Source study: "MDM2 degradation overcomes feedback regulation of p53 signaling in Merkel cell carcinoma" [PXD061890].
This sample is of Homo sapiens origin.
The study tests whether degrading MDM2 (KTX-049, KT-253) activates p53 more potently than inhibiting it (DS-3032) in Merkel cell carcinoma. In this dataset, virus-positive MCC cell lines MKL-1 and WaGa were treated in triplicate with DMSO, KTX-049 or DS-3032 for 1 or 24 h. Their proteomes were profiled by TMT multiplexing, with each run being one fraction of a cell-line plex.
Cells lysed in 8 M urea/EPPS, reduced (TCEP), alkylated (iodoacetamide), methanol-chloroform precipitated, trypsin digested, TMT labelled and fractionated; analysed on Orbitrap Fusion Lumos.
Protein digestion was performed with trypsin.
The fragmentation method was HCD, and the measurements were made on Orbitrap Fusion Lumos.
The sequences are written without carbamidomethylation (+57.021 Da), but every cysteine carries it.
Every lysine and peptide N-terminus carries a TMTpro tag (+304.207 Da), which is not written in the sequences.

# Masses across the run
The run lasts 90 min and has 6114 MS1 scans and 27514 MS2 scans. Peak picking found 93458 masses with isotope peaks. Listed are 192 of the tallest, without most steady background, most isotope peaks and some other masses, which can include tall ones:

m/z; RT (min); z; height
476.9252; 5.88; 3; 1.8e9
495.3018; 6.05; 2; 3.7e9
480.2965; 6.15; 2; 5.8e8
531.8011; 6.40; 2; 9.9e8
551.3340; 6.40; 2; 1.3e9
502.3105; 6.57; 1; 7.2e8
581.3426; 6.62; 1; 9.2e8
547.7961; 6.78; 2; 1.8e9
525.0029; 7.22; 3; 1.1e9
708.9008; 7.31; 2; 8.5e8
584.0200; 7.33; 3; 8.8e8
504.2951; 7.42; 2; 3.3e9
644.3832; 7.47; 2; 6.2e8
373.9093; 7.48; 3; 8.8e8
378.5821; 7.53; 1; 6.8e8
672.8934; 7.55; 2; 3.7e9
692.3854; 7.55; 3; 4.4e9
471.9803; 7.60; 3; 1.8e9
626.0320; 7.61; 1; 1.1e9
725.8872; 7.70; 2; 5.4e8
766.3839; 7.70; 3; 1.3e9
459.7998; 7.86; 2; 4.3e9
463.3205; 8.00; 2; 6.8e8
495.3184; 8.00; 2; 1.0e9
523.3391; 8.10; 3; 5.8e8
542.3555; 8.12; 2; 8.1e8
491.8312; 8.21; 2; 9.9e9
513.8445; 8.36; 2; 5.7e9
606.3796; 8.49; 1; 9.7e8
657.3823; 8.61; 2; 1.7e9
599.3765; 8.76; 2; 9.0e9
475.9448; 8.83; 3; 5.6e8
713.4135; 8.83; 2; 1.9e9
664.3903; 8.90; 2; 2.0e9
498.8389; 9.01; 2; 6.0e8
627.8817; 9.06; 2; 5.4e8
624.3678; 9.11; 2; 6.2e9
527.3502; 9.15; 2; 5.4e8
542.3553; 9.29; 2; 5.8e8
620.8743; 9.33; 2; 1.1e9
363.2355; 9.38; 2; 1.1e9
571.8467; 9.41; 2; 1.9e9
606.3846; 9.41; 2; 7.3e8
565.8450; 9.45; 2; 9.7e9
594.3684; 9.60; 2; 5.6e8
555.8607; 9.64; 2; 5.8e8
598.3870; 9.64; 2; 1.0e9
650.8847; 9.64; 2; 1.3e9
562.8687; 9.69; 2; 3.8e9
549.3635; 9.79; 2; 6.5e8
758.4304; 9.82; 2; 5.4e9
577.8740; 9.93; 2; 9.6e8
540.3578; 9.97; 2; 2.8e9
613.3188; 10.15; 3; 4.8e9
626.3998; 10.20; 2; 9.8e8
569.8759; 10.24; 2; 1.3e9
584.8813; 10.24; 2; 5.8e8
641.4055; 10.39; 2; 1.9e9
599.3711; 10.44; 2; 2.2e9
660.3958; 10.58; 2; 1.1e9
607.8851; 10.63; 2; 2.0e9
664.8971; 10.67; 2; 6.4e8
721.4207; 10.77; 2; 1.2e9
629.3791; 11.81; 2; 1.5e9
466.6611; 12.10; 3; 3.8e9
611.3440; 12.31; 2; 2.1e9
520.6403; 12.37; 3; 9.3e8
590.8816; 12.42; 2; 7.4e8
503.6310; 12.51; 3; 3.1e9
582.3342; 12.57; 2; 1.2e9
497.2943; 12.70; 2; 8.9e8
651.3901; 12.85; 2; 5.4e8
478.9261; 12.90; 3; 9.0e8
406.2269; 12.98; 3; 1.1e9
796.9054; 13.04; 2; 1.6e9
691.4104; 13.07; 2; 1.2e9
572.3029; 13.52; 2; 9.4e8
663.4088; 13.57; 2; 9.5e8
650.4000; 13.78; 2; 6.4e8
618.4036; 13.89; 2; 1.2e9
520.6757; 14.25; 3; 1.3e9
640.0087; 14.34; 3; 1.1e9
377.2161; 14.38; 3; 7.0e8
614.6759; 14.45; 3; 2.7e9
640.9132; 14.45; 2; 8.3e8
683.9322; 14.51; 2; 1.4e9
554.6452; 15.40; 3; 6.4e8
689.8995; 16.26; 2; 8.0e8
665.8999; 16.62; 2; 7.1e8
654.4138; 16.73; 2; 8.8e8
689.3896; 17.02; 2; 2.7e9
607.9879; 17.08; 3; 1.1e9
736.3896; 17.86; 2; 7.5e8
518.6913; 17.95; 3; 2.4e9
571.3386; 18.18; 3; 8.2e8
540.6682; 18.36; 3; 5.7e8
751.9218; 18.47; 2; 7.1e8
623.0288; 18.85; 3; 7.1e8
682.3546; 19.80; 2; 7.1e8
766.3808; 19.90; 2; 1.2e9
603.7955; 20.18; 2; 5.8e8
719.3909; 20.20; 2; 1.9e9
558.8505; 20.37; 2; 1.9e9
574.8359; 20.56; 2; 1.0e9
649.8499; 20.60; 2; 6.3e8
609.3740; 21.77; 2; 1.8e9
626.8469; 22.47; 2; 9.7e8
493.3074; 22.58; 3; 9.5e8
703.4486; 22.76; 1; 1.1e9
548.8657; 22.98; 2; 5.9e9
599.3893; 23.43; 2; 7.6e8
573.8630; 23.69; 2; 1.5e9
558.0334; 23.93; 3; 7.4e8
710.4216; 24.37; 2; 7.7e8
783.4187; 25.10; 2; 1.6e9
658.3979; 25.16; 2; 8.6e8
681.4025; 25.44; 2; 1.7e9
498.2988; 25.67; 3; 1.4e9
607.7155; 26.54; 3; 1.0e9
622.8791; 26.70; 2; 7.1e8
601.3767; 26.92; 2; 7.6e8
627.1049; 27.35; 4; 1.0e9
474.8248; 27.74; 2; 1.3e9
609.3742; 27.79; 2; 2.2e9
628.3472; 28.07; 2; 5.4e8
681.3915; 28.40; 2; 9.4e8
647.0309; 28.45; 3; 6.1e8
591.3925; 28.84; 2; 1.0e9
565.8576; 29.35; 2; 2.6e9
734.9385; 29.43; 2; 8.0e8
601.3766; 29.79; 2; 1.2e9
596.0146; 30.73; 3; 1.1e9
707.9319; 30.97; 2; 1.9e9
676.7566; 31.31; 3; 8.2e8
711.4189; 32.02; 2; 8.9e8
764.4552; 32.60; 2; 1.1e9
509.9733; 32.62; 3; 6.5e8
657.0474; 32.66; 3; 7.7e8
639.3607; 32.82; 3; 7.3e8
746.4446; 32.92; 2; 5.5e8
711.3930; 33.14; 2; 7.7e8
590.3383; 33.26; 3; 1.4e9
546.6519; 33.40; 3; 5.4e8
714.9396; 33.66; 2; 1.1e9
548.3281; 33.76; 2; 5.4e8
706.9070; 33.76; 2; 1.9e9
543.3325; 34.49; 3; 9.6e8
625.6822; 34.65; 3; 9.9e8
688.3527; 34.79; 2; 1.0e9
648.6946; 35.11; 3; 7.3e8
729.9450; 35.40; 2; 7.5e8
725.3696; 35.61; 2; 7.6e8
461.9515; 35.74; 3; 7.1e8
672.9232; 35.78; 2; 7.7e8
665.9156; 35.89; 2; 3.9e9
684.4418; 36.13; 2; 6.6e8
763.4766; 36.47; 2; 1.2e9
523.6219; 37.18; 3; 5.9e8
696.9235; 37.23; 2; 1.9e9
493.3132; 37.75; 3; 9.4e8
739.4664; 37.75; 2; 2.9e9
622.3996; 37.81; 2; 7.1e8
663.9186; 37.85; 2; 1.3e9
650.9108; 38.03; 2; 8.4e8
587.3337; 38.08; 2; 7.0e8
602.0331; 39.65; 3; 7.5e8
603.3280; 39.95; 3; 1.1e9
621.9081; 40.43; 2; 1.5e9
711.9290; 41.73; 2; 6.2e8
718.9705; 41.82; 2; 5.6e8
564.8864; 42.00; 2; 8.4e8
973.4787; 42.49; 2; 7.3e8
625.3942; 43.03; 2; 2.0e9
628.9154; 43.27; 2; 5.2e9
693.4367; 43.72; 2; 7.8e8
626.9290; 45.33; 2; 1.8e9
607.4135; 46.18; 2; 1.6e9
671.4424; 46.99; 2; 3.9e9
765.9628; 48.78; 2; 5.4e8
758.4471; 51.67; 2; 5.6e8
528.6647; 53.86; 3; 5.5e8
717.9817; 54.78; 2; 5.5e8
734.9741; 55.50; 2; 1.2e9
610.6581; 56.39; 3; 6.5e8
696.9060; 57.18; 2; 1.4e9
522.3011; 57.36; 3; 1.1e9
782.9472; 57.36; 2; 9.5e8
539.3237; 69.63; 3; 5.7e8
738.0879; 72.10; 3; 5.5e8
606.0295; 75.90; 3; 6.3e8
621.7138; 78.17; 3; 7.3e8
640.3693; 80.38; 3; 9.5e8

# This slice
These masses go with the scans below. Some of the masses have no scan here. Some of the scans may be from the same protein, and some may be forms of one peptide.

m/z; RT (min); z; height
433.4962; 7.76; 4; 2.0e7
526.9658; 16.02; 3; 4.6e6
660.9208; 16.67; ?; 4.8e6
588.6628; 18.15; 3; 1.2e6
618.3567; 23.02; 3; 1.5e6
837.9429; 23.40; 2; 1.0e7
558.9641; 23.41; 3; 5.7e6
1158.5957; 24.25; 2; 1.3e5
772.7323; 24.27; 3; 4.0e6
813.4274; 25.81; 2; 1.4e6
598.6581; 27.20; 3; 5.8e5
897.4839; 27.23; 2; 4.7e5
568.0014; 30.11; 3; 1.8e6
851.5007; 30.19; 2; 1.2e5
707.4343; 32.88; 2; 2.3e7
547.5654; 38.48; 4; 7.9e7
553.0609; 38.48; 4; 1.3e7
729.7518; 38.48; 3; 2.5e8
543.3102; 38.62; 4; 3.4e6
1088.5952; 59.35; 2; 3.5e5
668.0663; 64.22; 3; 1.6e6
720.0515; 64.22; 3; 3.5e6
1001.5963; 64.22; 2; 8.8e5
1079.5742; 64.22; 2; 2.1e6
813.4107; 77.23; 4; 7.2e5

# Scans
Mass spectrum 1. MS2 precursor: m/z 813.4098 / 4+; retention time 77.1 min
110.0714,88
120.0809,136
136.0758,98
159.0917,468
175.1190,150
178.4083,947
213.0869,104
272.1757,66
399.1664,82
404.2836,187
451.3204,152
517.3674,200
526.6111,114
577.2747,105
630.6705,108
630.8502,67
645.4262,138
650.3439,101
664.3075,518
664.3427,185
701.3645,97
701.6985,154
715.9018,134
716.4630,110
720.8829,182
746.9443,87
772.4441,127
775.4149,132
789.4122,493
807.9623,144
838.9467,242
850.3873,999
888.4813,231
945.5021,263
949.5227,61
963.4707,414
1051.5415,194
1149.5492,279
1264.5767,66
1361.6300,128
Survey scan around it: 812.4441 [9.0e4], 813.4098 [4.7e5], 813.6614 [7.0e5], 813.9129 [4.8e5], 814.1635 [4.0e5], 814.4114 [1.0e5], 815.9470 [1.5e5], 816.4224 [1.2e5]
Fragment matches:
175.1190  y1+ +R
577.2747  y4+ +CLE
664.3075  y5+ +S
850.3873  y6+ +W
963.4707  y7+ +L
1149.5492  y8+ +W
1264.5767  y9+ +D
1361.6300  y10+ +P
404.2836  b1+ +V
517.3674  b2+ +L
645.4262  b3+ +Q
716.4630  b4+ +A
664.3427  b9++
720.8829  b10++ +L
789.4122  b11++ +H
526.6111  b11+++
838.9467  b12++ +V
888.4813  b13++ +V
945.5021  b14++ +N
630.6705  b14+++
1051.5415  b16++ +PD
701.3645  b16+++
213.0869  internal-PD
399.1664  internal-PDW
110.0714  imm. H
159.0917  imm. W
701.6985  b16+++ isotope
Possible peptides: {"VLQAQECGHLHVVNPDWLWSCLER": 0.99}
Source protein: RNA polymerase II subunit A C-terminal domain phosphatase (CTDP1, Q9Y5B0)

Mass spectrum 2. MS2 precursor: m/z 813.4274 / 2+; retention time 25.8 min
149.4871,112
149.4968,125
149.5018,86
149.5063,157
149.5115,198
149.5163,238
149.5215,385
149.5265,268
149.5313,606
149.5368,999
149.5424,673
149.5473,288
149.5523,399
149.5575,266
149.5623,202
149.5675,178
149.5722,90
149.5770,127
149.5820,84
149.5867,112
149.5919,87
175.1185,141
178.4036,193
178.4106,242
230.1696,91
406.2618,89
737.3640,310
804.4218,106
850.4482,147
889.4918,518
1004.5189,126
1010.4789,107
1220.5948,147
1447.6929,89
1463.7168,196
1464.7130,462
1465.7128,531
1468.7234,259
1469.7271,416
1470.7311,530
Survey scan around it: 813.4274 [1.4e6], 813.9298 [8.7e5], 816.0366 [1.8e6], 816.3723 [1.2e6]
Fragment matches:
175.1185  y1+ +R
889.4918  y7+
1004.5189  y8+ +D
1220.5948  y10+ +SE
406.2618  b1+ +T
737.3640  b4+ +SED
850.4482  b5+ +I
1010.4789  b6+ +C
804.4218  precursor-H2O++
Possible peptides: {"TSEDICLQLSR": 0.99}
Source protein: Motile sperm domain-containing protein 2 (MOSPD2, Q8NHP6)

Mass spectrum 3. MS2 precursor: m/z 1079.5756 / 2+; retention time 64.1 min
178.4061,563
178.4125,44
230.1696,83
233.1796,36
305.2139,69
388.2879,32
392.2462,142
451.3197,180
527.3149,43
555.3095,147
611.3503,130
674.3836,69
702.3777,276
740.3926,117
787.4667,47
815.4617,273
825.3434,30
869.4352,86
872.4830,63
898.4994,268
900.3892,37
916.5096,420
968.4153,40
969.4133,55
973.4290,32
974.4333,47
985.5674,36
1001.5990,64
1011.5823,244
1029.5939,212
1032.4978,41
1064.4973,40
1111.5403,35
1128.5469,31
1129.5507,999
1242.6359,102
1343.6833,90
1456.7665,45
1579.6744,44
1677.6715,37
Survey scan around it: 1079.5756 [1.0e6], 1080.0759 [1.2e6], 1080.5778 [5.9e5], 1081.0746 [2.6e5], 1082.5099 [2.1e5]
Fragment matches:
451.3197  y1+ +K
611.3503  y2+ +C
740.3926  y3+ +E
869.4352  y4+ +E
1032.4978  y5+ +Y
1129.5507  y6+ +P
1242.6359  y7+ +I
1343.6833  y8+ +T
1456.7665  y9+ +L
392.2462  b1+ +S
555.3095  b2+ +Y
702.3777  b3+ +F
815.4617  b4+ +L
916.5096  b5+ +T
1029.5939  b6+ +I
1111.5403  y6-H2O+
898.4994  b5-H2O+
1011.5823  b6-H2O+
527.3149  a2+
674.3836  a3+
787.4667  a4+
1001.5990  a6+
305.2139  cleaved tag
Possible peptides: {"SYFLTIPYEECK": 0.99}
Source protein: Nicotinamide riboside kinase 1 (NMRK1, Q9NWW6)

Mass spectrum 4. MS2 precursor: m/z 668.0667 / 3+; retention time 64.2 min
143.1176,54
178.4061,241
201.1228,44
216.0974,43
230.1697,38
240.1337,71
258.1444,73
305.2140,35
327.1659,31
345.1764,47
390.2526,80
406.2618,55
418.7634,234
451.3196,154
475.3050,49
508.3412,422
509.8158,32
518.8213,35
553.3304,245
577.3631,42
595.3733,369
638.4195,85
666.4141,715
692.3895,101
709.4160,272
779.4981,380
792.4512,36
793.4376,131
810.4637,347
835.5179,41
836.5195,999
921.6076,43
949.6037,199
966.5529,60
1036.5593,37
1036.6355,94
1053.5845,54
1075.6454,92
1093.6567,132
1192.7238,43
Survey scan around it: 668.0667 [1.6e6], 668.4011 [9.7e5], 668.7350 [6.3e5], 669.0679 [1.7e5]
Fragment matches:
451.3196  y1+ +K
508.3412  y2+ +G
595.3733  y3+ +S
709.4160  y4+ +N
810.4637  y5+ +T
966.5529  y7+ +GV
1053.5845  y8+ +S
406.2618  b1+ +T
553.3304  b2+ +F
666.4141  b3+ +I
779.4981  b4+ +I
836.5195  b5+ +G
949.6037  b6+ +I
1036.6355  b7+ +S
1093.6567  b8+ +G
1192.7238  b9+ +V
577.3631  y3-H2O+
692.3895  y4-NH3+
792.4512  y5-H2O+
793.4376  y5-NH3+
1036.5593  y8-NH3+
1075.6454  b8-H2O+
638.4195  a3+
921.6076  a6+
201.1228  internal-IS
216.0974  internal-TN
240.1337  internal-GIS-H2O
258.1444  internal-GIS
345.1764  internal-SGVT
305.2140  cleaved tag
Possible peptides: {"TFIIGISGVTNSGK": 0.99}
Source protein: Nicotinamide riboside kinase 1 (NMRK1, Q9NWW6)

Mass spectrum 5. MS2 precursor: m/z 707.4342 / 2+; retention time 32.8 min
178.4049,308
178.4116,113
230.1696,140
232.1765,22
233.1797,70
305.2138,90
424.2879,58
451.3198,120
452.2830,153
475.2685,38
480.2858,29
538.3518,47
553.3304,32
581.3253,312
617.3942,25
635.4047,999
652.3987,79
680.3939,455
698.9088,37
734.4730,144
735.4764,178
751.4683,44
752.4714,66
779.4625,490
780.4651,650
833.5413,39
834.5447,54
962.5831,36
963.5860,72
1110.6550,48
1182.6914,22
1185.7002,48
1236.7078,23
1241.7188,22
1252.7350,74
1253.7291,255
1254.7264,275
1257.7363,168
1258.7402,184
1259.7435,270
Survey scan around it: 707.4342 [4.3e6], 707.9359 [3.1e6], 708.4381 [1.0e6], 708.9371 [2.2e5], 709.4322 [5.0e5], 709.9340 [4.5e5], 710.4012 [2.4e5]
Fragment matches:
451.3198  y1+ +K
538.3518  y2+ +S
635.4047  y3+ +P
734.4730  y4+ +V
833.5413  y5+ +V
962.5831  y6+ +E
452.2830  b1+ +F
581.3253  b2+ +E
680.3939  b3+ +V
779.4625  b4+ +V
617.3942  y3-H2O+
424.2879  a1+
553.3304  a2+
652.3987  a3+
751.4683  a4+
305.2138  cleaved tag
Possible peptides: {"FEVVPSK": 0.99}
Source protein: Probable bifunctional dTTP/UTP pyrophosphatase/methyltransferase protein (ASMTL, O95671)

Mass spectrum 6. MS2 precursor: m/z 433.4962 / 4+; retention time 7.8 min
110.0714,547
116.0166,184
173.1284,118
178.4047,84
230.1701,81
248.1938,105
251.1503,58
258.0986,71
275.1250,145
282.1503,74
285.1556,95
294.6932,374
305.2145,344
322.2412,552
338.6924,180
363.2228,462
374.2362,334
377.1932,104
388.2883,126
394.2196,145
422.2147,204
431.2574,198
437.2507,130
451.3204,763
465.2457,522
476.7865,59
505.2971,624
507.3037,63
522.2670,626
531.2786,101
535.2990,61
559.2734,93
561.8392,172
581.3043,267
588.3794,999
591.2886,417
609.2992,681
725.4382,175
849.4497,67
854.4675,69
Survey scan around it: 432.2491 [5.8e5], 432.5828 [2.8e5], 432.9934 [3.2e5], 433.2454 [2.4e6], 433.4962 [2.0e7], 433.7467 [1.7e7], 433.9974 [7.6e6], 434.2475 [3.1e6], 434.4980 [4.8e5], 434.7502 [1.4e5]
Fragment matches:
451.3204  y1+ +K
588.3794  y2+ +H
294.6932  y2++
725.4382  y3+ +H
363.2228  y3++
476.7865  y5++ +NI
505.2971  y6++ +G
561.8392  y7++ +L
465.2457  b1+ +C
522.2670  b2+ +G
609.2992  b3+ +S
591.2886  b3-H2O+
437.2507  a1+
581.3043  a3+
251.1503  internal-IH
275.1250  internal-HH
285.1556  internal-LGN
422.2147  internal-GNIH
110.0714  imm. H
305.2145  cleaved tag
Possible peptides: {"CGSLGNIHHK": 0.99}
Source protein: Microtubule-associated protein tau (MAPT, P10636)

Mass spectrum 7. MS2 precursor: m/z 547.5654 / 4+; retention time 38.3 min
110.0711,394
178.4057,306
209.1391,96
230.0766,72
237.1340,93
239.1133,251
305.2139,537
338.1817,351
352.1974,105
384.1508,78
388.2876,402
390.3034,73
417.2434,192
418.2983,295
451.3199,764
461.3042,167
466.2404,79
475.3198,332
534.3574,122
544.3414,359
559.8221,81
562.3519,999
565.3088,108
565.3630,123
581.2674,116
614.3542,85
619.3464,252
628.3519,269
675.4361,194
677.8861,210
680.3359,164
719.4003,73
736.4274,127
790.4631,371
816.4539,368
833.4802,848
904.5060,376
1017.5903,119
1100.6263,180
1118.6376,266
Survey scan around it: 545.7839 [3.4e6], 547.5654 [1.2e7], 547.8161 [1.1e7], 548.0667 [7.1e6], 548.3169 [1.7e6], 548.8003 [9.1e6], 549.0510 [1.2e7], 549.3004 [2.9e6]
Fragment matches:
451.3199  y1+ +K
565.3630  y2+ +N
736.4274  y5+ +GGG
833.4802  y6+ +P
417.2434  y6++
418.2983  b1+ +I
475.3198  b2+ +G
562.3519  b3+ +S
675.4361  b4+ +L
790.4631  b5+ +D
904.5060  b6+ +N
1017.5903  b7+ +I
1118.6376  b8+ +T
628.3519  b9++ +H
677.8861  b10++ +V
719.4003  y5-NH3+
816.4539  y6-NH3+
544.3414  b3-H2O+
1100.6263  b8-H2O+
619.3464  b9-H2O++
390.3034  a1+
534.3574  a3+
209.1391  internal-HV-CO
230.0766  internal-DN
237.1340  internal-HV
239.1133  internal-TH
338.1817  internal-THV
352.1974  internal-ITH
466.2404  internal-NITH
110.0711  imm. H
305.2139  cleaved tag
Possible peptides: {"IGSLDNITHVPGGGNK": 0.99}
Source protein: Microtubule-associated protein tau (MAPT, P10636)

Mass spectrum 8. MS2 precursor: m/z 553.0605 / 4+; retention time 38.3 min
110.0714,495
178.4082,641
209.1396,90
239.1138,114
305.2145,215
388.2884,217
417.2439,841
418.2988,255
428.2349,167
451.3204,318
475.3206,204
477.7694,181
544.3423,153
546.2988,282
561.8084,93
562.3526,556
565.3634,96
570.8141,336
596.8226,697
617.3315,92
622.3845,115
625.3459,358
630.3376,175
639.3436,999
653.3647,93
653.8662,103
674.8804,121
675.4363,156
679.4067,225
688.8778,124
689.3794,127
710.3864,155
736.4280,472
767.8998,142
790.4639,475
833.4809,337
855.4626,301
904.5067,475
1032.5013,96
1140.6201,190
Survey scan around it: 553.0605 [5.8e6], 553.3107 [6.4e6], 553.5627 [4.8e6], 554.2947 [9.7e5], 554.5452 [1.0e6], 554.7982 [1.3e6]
Fragment matches: none made
Possible peptides: none found

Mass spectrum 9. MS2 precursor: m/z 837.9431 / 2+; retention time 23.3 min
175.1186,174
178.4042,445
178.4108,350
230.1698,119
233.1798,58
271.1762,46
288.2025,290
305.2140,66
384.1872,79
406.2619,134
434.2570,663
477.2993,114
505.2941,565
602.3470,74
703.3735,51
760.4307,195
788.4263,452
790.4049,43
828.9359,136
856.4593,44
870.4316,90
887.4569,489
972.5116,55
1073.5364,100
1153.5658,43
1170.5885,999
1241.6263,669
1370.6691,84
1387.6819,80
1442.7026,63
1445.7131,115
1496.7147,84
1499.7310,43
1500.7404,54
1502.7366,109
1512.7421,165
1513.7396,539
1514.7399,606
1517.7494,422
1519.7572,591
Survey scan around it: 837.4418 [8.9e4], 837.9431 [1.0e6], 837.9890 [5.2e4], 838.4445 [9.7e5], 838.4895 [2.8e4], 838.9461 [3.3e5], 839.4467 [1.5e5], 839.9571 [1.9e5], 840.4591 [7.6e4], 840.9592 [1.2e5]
Fragment matches:
175.1186  y1+ +R
288.2025  y2+ +I
703.3735  y6+
790.4049  y7+ +S
887.4569  y8+ +P
1073.5364  y9+ +W
1170.5885  y10+ +P
1241.6263  y11+ +A
434.2570  b1+ +E
505.2941  b2+ +A
602.3470  b3+ +P
788.4263  b4+ +W
972.5116  b6+ +PS
1387.6819  b10+
271.1762  y2-NH3+
870.4316  y8-NH3+
1153.5658  y10-NH3+
406.2619  a1+
477.2993  a2+
760.4307  a4+
828.9359  precursor-H2O++
384.1872  internal-PSAQ
305.2140  cleaved tag
Possible peptides: {"EAPWPSAQSEIR": 0.99}
Source protein: GTPase-activating protein and VPS9 domain-containing protein 1 (GAPVD1, Q14C86)

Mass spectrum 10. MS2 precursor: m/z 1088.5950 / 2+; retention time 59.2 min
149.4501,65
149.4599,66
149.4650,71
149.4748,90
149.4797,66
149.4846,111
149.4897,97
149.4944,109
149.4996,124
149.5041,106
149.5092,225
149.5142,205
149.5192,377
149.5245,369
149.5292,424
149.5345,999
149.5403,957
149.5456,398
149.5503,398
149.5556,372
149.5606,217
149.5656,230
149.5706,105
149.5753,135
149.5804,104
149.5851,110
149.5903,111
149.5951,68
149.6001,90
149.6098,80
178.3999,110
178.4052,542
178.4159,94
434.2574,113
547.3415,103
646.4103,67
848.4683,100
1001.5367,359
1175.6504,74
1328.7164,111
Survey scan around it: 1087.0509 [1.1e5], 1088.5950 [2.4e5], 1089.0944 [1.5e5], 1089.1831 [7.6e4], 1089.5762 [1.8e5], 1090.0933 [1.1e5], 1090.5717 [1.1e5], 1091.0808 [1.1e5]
Fragment matches:
1001.5367  y9+
1328.7164  y12+ +VID
434.2574  b1+ +E
547.3415  b2+ +I
646.4103  b3+ +V
848.4683  b5+ +SD
1175.6504  b8+ +VID
Possible peptides: {"EIVSDVIDGNEQLSVVR": 0.90}
Source protein: Echinoderm microtubule-associated protein-like 3 (EML3, Q32P44)

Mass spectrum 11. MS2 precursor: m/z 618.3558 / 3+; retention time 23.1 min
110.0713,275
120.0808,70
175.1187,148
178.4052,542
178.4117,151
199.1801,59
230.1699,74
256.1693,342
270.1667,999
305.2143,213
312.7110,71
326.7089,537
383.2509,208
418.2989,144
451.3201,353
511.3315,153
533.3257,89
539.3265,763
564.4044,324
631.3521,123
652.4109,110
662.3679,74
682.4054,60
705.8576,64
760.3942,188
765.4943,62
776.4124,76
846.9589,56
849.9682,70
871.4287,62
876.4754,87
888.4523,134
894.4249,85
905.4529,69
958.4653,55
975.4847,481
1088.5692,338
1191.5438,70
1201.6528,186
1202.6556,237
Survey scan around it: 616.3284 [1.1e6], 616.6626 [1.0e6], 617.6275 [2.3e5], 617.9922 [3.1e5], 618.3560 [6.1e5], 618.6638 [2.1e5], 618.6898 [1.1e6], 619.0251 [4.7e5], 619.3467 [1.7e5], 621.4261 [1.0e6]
Fragment matches:
175.1187  y1+ +R
631.3521  y5+
760.3942  y6+ +E
888.4523  y7+ +Q
975.4847  y8+ +S
1088.5692  y9+ +L
1201.6528  y10+ +L
539.3265  b2+ +PH
270.1667  b2++
652.4109  b3+ +I
326.7089  b3++
765.4943  b4+ +L
383.2509  b4++
871.4287  y7-NH3+
958.4653  y8-NH3+
511.3315  a2+
110.0713  imm. H
305.2143  cleaved tag
1202.6556  y10+ isotope
Possible peptides: {"PHILLSQENTQIR": 0.99}
Source protein: Suppressor of IKBKE 1 (SIKE1, Q9BRV8)

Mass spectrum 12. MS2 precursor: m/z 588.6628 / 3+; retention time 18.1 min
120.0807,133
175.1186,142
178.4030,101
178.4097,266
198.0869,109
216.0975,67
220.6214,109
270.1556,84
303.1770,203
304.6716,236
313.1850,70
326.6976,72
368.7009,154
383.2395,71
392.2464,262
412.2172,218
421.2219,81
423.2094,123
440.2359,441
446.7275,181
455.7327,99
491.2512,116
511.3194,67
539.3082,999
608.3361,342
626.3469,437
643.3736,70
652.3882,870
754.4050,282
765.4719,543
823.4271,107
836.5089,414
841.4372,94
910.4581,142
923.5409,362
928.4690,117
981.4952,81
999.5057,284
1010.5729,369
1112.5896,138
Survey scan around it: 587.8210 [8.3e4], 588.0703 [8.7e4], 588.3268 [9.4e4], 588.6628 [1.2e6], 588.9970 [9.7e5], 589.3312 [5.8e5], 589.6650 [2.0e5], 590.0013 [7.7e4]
Fragment matches:
175.1186  y1+ +R
303.1770  y2+ +Q
440.2359  y3+ +H
220.6214  y3++
270.1556  y4++ +V
652.3882  y5+ +I
326.6976  y5++
765.4719  y6+ +L
383.2395  y6++
836.5089  y7+ +A
923.5409  y8+ +S
1010.5729  y9+ +S
392.2464  b1+ +S
626.3469  b3+ +FS
754.4050  b4+ +Q
841.4372  b5+ +S
928.4690  b6+ +S
999.5057  b7+ +A
1112.5896  b8+ +L
423.2094  y3-NH3+
608.3361  b3-H2O+
823.4271  b5-H2O+
910.4581  b6-H2O+
981.4952  b7-H2O+
511.3194  a2+
198.0869  internal-SQ-H2O
216.0975  internal-SQ
120.0807  imm. F
Possible peptides: {"SFSQSSALIVHQR": 0.99}
Source protein: Zinc finger protein 10 (ZNF10, P21506)

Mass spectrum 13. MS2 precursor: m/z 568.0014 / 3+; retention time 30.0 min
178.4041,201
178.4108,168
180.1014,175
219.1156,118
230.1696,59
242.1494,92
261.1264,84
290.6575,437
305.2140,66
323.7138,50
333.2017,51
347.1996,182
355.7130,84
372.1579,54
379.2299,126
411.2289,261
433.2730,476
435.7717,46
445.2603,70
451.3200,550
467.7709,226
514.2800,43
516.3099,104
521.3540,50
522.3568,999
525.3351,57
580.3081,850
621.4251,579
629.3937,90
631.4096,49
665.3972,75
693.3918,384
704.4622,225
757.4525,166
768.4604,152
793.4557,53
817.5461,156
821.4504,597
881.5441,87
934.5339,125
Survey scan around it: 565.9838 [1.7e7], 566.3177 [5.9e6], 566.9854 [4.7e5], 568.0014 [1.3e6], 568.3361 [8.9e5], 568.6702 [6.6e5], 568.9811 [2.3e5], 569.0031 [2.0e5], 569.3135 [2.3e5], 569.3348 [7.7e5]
Fragment matches:
451.3200  y1+ +K
522.3568  y2+ +A
621.4251  y3+ +V
768.4604  y4+ +M(+15.99)
881.5441  y5+ +L
433.2730  b1+ +Q
580.3081  b2+ +M(+15.99)
693.3918  b3+ +L
821.4504  b4+ +Q
934.5339  b5+ +L
704.4622  y4-CH4SO+
817.5461  y5-CH4SO+
516.3099  b2-CH4SO+
629.3937  b3-CH4SO+
757.4525  b4-CH4SO+
665.3972  a3+
793.4557  a4+
242.1494  internal-LQ
261.1264  internal-M(+15.99)L
305.2140  cleaved tag
Possible peptides: {"QM(+15.99)LQLM(+15.99)VAK": 0.99}
Source protein: Suppressor of IKBKE 1 (SIKE1, Q9BRV8)

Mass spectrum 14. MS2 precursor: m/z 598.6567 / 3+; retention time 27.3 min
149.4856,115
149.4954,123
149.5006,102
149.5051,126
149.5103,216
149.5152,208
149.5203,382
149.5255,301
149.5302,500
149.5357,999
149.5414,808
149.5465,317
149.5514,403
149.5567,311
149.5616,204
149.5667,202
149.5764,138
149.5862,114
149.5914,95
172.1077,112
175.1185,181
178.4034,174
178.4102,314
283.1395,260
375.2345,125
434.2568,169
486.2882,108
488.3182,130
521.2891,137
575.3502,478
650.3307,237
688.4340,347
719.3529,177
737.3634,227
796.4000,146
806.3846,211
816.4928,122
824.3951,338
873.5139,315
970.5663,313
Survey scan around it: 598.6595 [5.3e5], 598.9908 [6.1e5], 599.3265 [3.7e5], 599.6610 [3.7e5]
Fragment matches:
175.1185  y1+ +R
375.2345  y3+ +SL
488.3182  y4+ +I
575.3502  y5+ +S
688.4340  y6+ +L
816.4928  y7+ +Q
873.5139  y8+ +G
970.5663  y9+ +P
434.2568  b1+ +E
521.2891  b2+ +S
650.3307  b3+ +E
737.3634  b4+ +S
824.3951  b5+ +S
719.3529  b4-H2O+
806.3846  b5-H2O+
796.4000  a5+
283.1395  internal-PGQ
Possible peptides: {"ESESSPGQLSISLR": 0.99}
Source protein: Tyrosine-protein kinase ABL2 (ABL2, P42684)

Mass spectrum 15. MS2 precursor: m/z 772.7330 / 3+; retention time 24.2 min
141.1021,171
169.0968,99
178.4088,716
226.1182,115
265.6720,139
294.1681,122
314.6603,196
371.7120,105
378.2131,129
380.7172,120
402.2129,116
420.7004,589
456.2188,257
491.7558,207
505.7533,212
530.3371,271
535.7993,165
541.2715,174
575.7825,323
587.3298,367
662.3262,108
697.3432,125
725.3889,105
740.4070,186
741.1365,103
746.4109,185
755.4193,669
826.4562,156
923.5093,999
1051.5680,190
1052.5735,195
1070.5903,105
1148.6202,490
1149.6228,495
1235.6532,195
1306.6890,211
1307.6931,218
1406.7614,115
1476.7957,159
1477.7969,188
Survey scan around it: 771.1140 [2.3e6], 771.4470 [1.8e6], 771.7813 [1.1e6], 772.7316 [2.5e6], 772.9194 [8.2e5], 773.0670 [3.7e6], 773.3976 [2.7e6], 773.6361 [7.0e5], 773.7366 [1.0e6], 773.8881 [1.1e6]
Fragment matches:
587.3298  y5+
294.1681  y5++
755.4193  y7+ +PA
378.2131  y7++
826.4562  y8+ +A
923.5093  y9+ +P
1051.5680  y11+ +GA
1148.6202  y12+ +P
1235.6532  y13+ +S
1306.6890  y14+ +A
1476.7957  y16+ +AV
314.6603  b2++ +RS(+79.97)
420.7004  b4++ +PD
456.2188  b5++ +A
505.7533  b6++ +V
541.2715  b7++ +A
697.3432  b11++
402.2129  y3-NH3+
530.3371  b2-H3PO4+
265.6720  b2-H3PO4++
371.7120  b4-H3PO4++
1070.5903  b8-H3PO4+
535.7993  b8-H3PO4++
575.7825  b8-H2O++
141.1021  internal-AP-CO
169.0968  internal-AP
226.1182  internal-PGA
1052.5735  y11+ isotope
1149.6228  y12+ isotope
1307.6931  y14+ isotope
1477.7969  y16+ isotope
Possible peptides: {"RS(+79.97)PDAVASPGAPAPAPAPFR": 0.99}
Source protein: Homeobox protein unc-4 homolog (UNCX, A6NJT0)

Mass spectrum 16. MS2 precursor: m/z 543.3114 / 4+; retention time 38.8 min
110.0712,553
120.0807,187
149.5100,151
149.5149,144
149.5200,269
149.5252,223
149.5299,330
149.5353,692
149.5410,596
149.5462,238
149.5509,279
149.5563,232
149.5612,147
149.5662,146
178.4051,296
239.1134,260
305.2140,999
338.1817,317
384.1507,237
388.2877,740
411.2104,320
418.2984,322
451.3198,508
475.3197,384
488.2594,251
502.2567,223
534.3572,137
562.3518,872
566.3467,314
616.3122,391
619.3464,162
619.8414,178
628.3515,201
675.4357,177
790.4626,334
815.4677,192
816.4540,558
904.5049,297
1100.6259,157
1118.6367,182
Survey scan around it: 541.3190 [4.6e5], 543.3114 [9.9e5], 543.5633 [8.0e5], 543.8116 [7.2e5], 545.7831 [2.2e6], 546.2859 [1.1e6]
Compared with scan 7, the neutral mass is about 17.02 Da lighter. Shared peaks include scan 7's b2+, b3+, b4+, b5+, b6+, b8+, b9++ and y1+. Shifted by that mass: scan 7's y6+ to 816.4540.
Fragment matches:
451.3198  y1+ +K
816.4540  y6+
418.2984  b1+ +I
475.3197  b2+ +G
562.3518  b3+ +S
675.4357  b4+ +L
790.4626  b5+ +D
904.5049  b6+ +N
1118.6367  b8+ +IT
628.3515  b9++ +H
1100.6259  b8-H2O+
619.3464  b9-H2O++
619.8414  b9-NH3++
534.3572  a3+
338.1817  internal-THV
110.0712  imm. H
305.2140  cleaved tag
Possible peptides: {"IGSLDNITHVPGGGN(-17.03)K": 0.70}
Source protein: Microtubule-associated protein tau (MAPT, P10636), if the peptide is right

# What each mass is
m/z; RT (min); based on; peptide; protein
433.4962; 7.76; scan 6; CGSLGNIHHK; MAPT
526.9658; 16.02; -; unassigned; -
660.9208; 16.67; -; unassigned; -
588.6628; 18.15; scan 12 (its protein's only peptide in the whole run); SFSQSSALIVHQR; ZNF10 (rests on one peptide)
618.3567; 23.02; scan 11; PHILLSQENTQIR; SIKE1
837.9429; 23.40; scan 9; EAPWPSAQSEIR; GAPVD1
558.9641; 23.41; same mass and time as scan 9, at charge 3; EAPWPSAQSEIR; GAPVD1
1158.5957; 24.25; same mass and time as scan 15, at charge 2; RS(+79.97)PDAVASPGAPAPAPAPFR; UNCX
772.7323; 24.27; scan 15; RS(+79.97)PDAVASPGAPAPAPAPFR; UNCX
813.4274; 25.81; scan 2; TSEDICLQLSR; MOSPD2
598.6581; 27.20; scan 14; ESESSPGQLSISLR; ABL2
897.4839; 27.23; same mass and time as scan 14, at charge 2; ESESSPGQLSISLR; ABL2
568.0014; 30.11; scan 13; QM(+15.99)LQLM(+15.99)VAK; SIKE1
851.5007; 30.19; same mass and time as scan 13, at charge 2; QM(+15.99)LQLM(+15.99)VAK; SIKE1
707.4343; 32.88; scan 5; FEVVPSK; ASMTL
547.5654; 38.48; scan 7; IGSLDNITHVPGGGNK; MAPT
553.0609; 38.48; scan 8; unassigned; -
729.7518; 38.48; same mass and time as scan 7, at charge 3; IGSLDNITHVPGGGNK; MAPT
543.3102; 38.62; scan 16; IGSLDNITHVPGGGN(-17.03)K (uncertain); MAPT, if the peptide is right
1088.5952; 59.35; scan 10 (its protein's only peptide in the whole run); EIVSDVIDGNEQLSVVR; EML3 (rests on one peptide)
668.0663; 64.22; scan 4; TFIIGISGVTNSGK; NMRK1
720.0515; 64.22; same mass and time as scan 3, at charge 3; SYFLTIPYEECK; NMRK1
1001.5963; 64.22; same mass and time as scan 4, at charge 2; TFIIGISGVTNSGK; NMRK1
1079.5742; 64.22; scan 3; SYFLTIPYEECK; NMRK1
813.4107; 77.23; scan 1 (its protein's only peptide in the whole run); VLQAQECGHLHVVNPDWLWSCLER; CTDP1 (rests on one peptide)

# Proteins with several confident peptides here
- Scans 3 and 4: 2 peptides of Nicotinamide riboside kinase 1 (NMRK1, Q9NWW6). These scans cover residues 3-16 and 115-126 of its 199 residues.
- Scans 6 and 7: 2 peptides of Microtubule-associated protein tau (MAPT, P10636). These scans cover residues 639-648 and 671-686 of its 758 residues. Scan 16 may belong here too.
- Scans 11 and 13: 2 peptides of Suppressor of IKBKE 1 (SIKE1, Q9BRV8). These scans cover residues 69-81 and 111-119 of its 207 residues.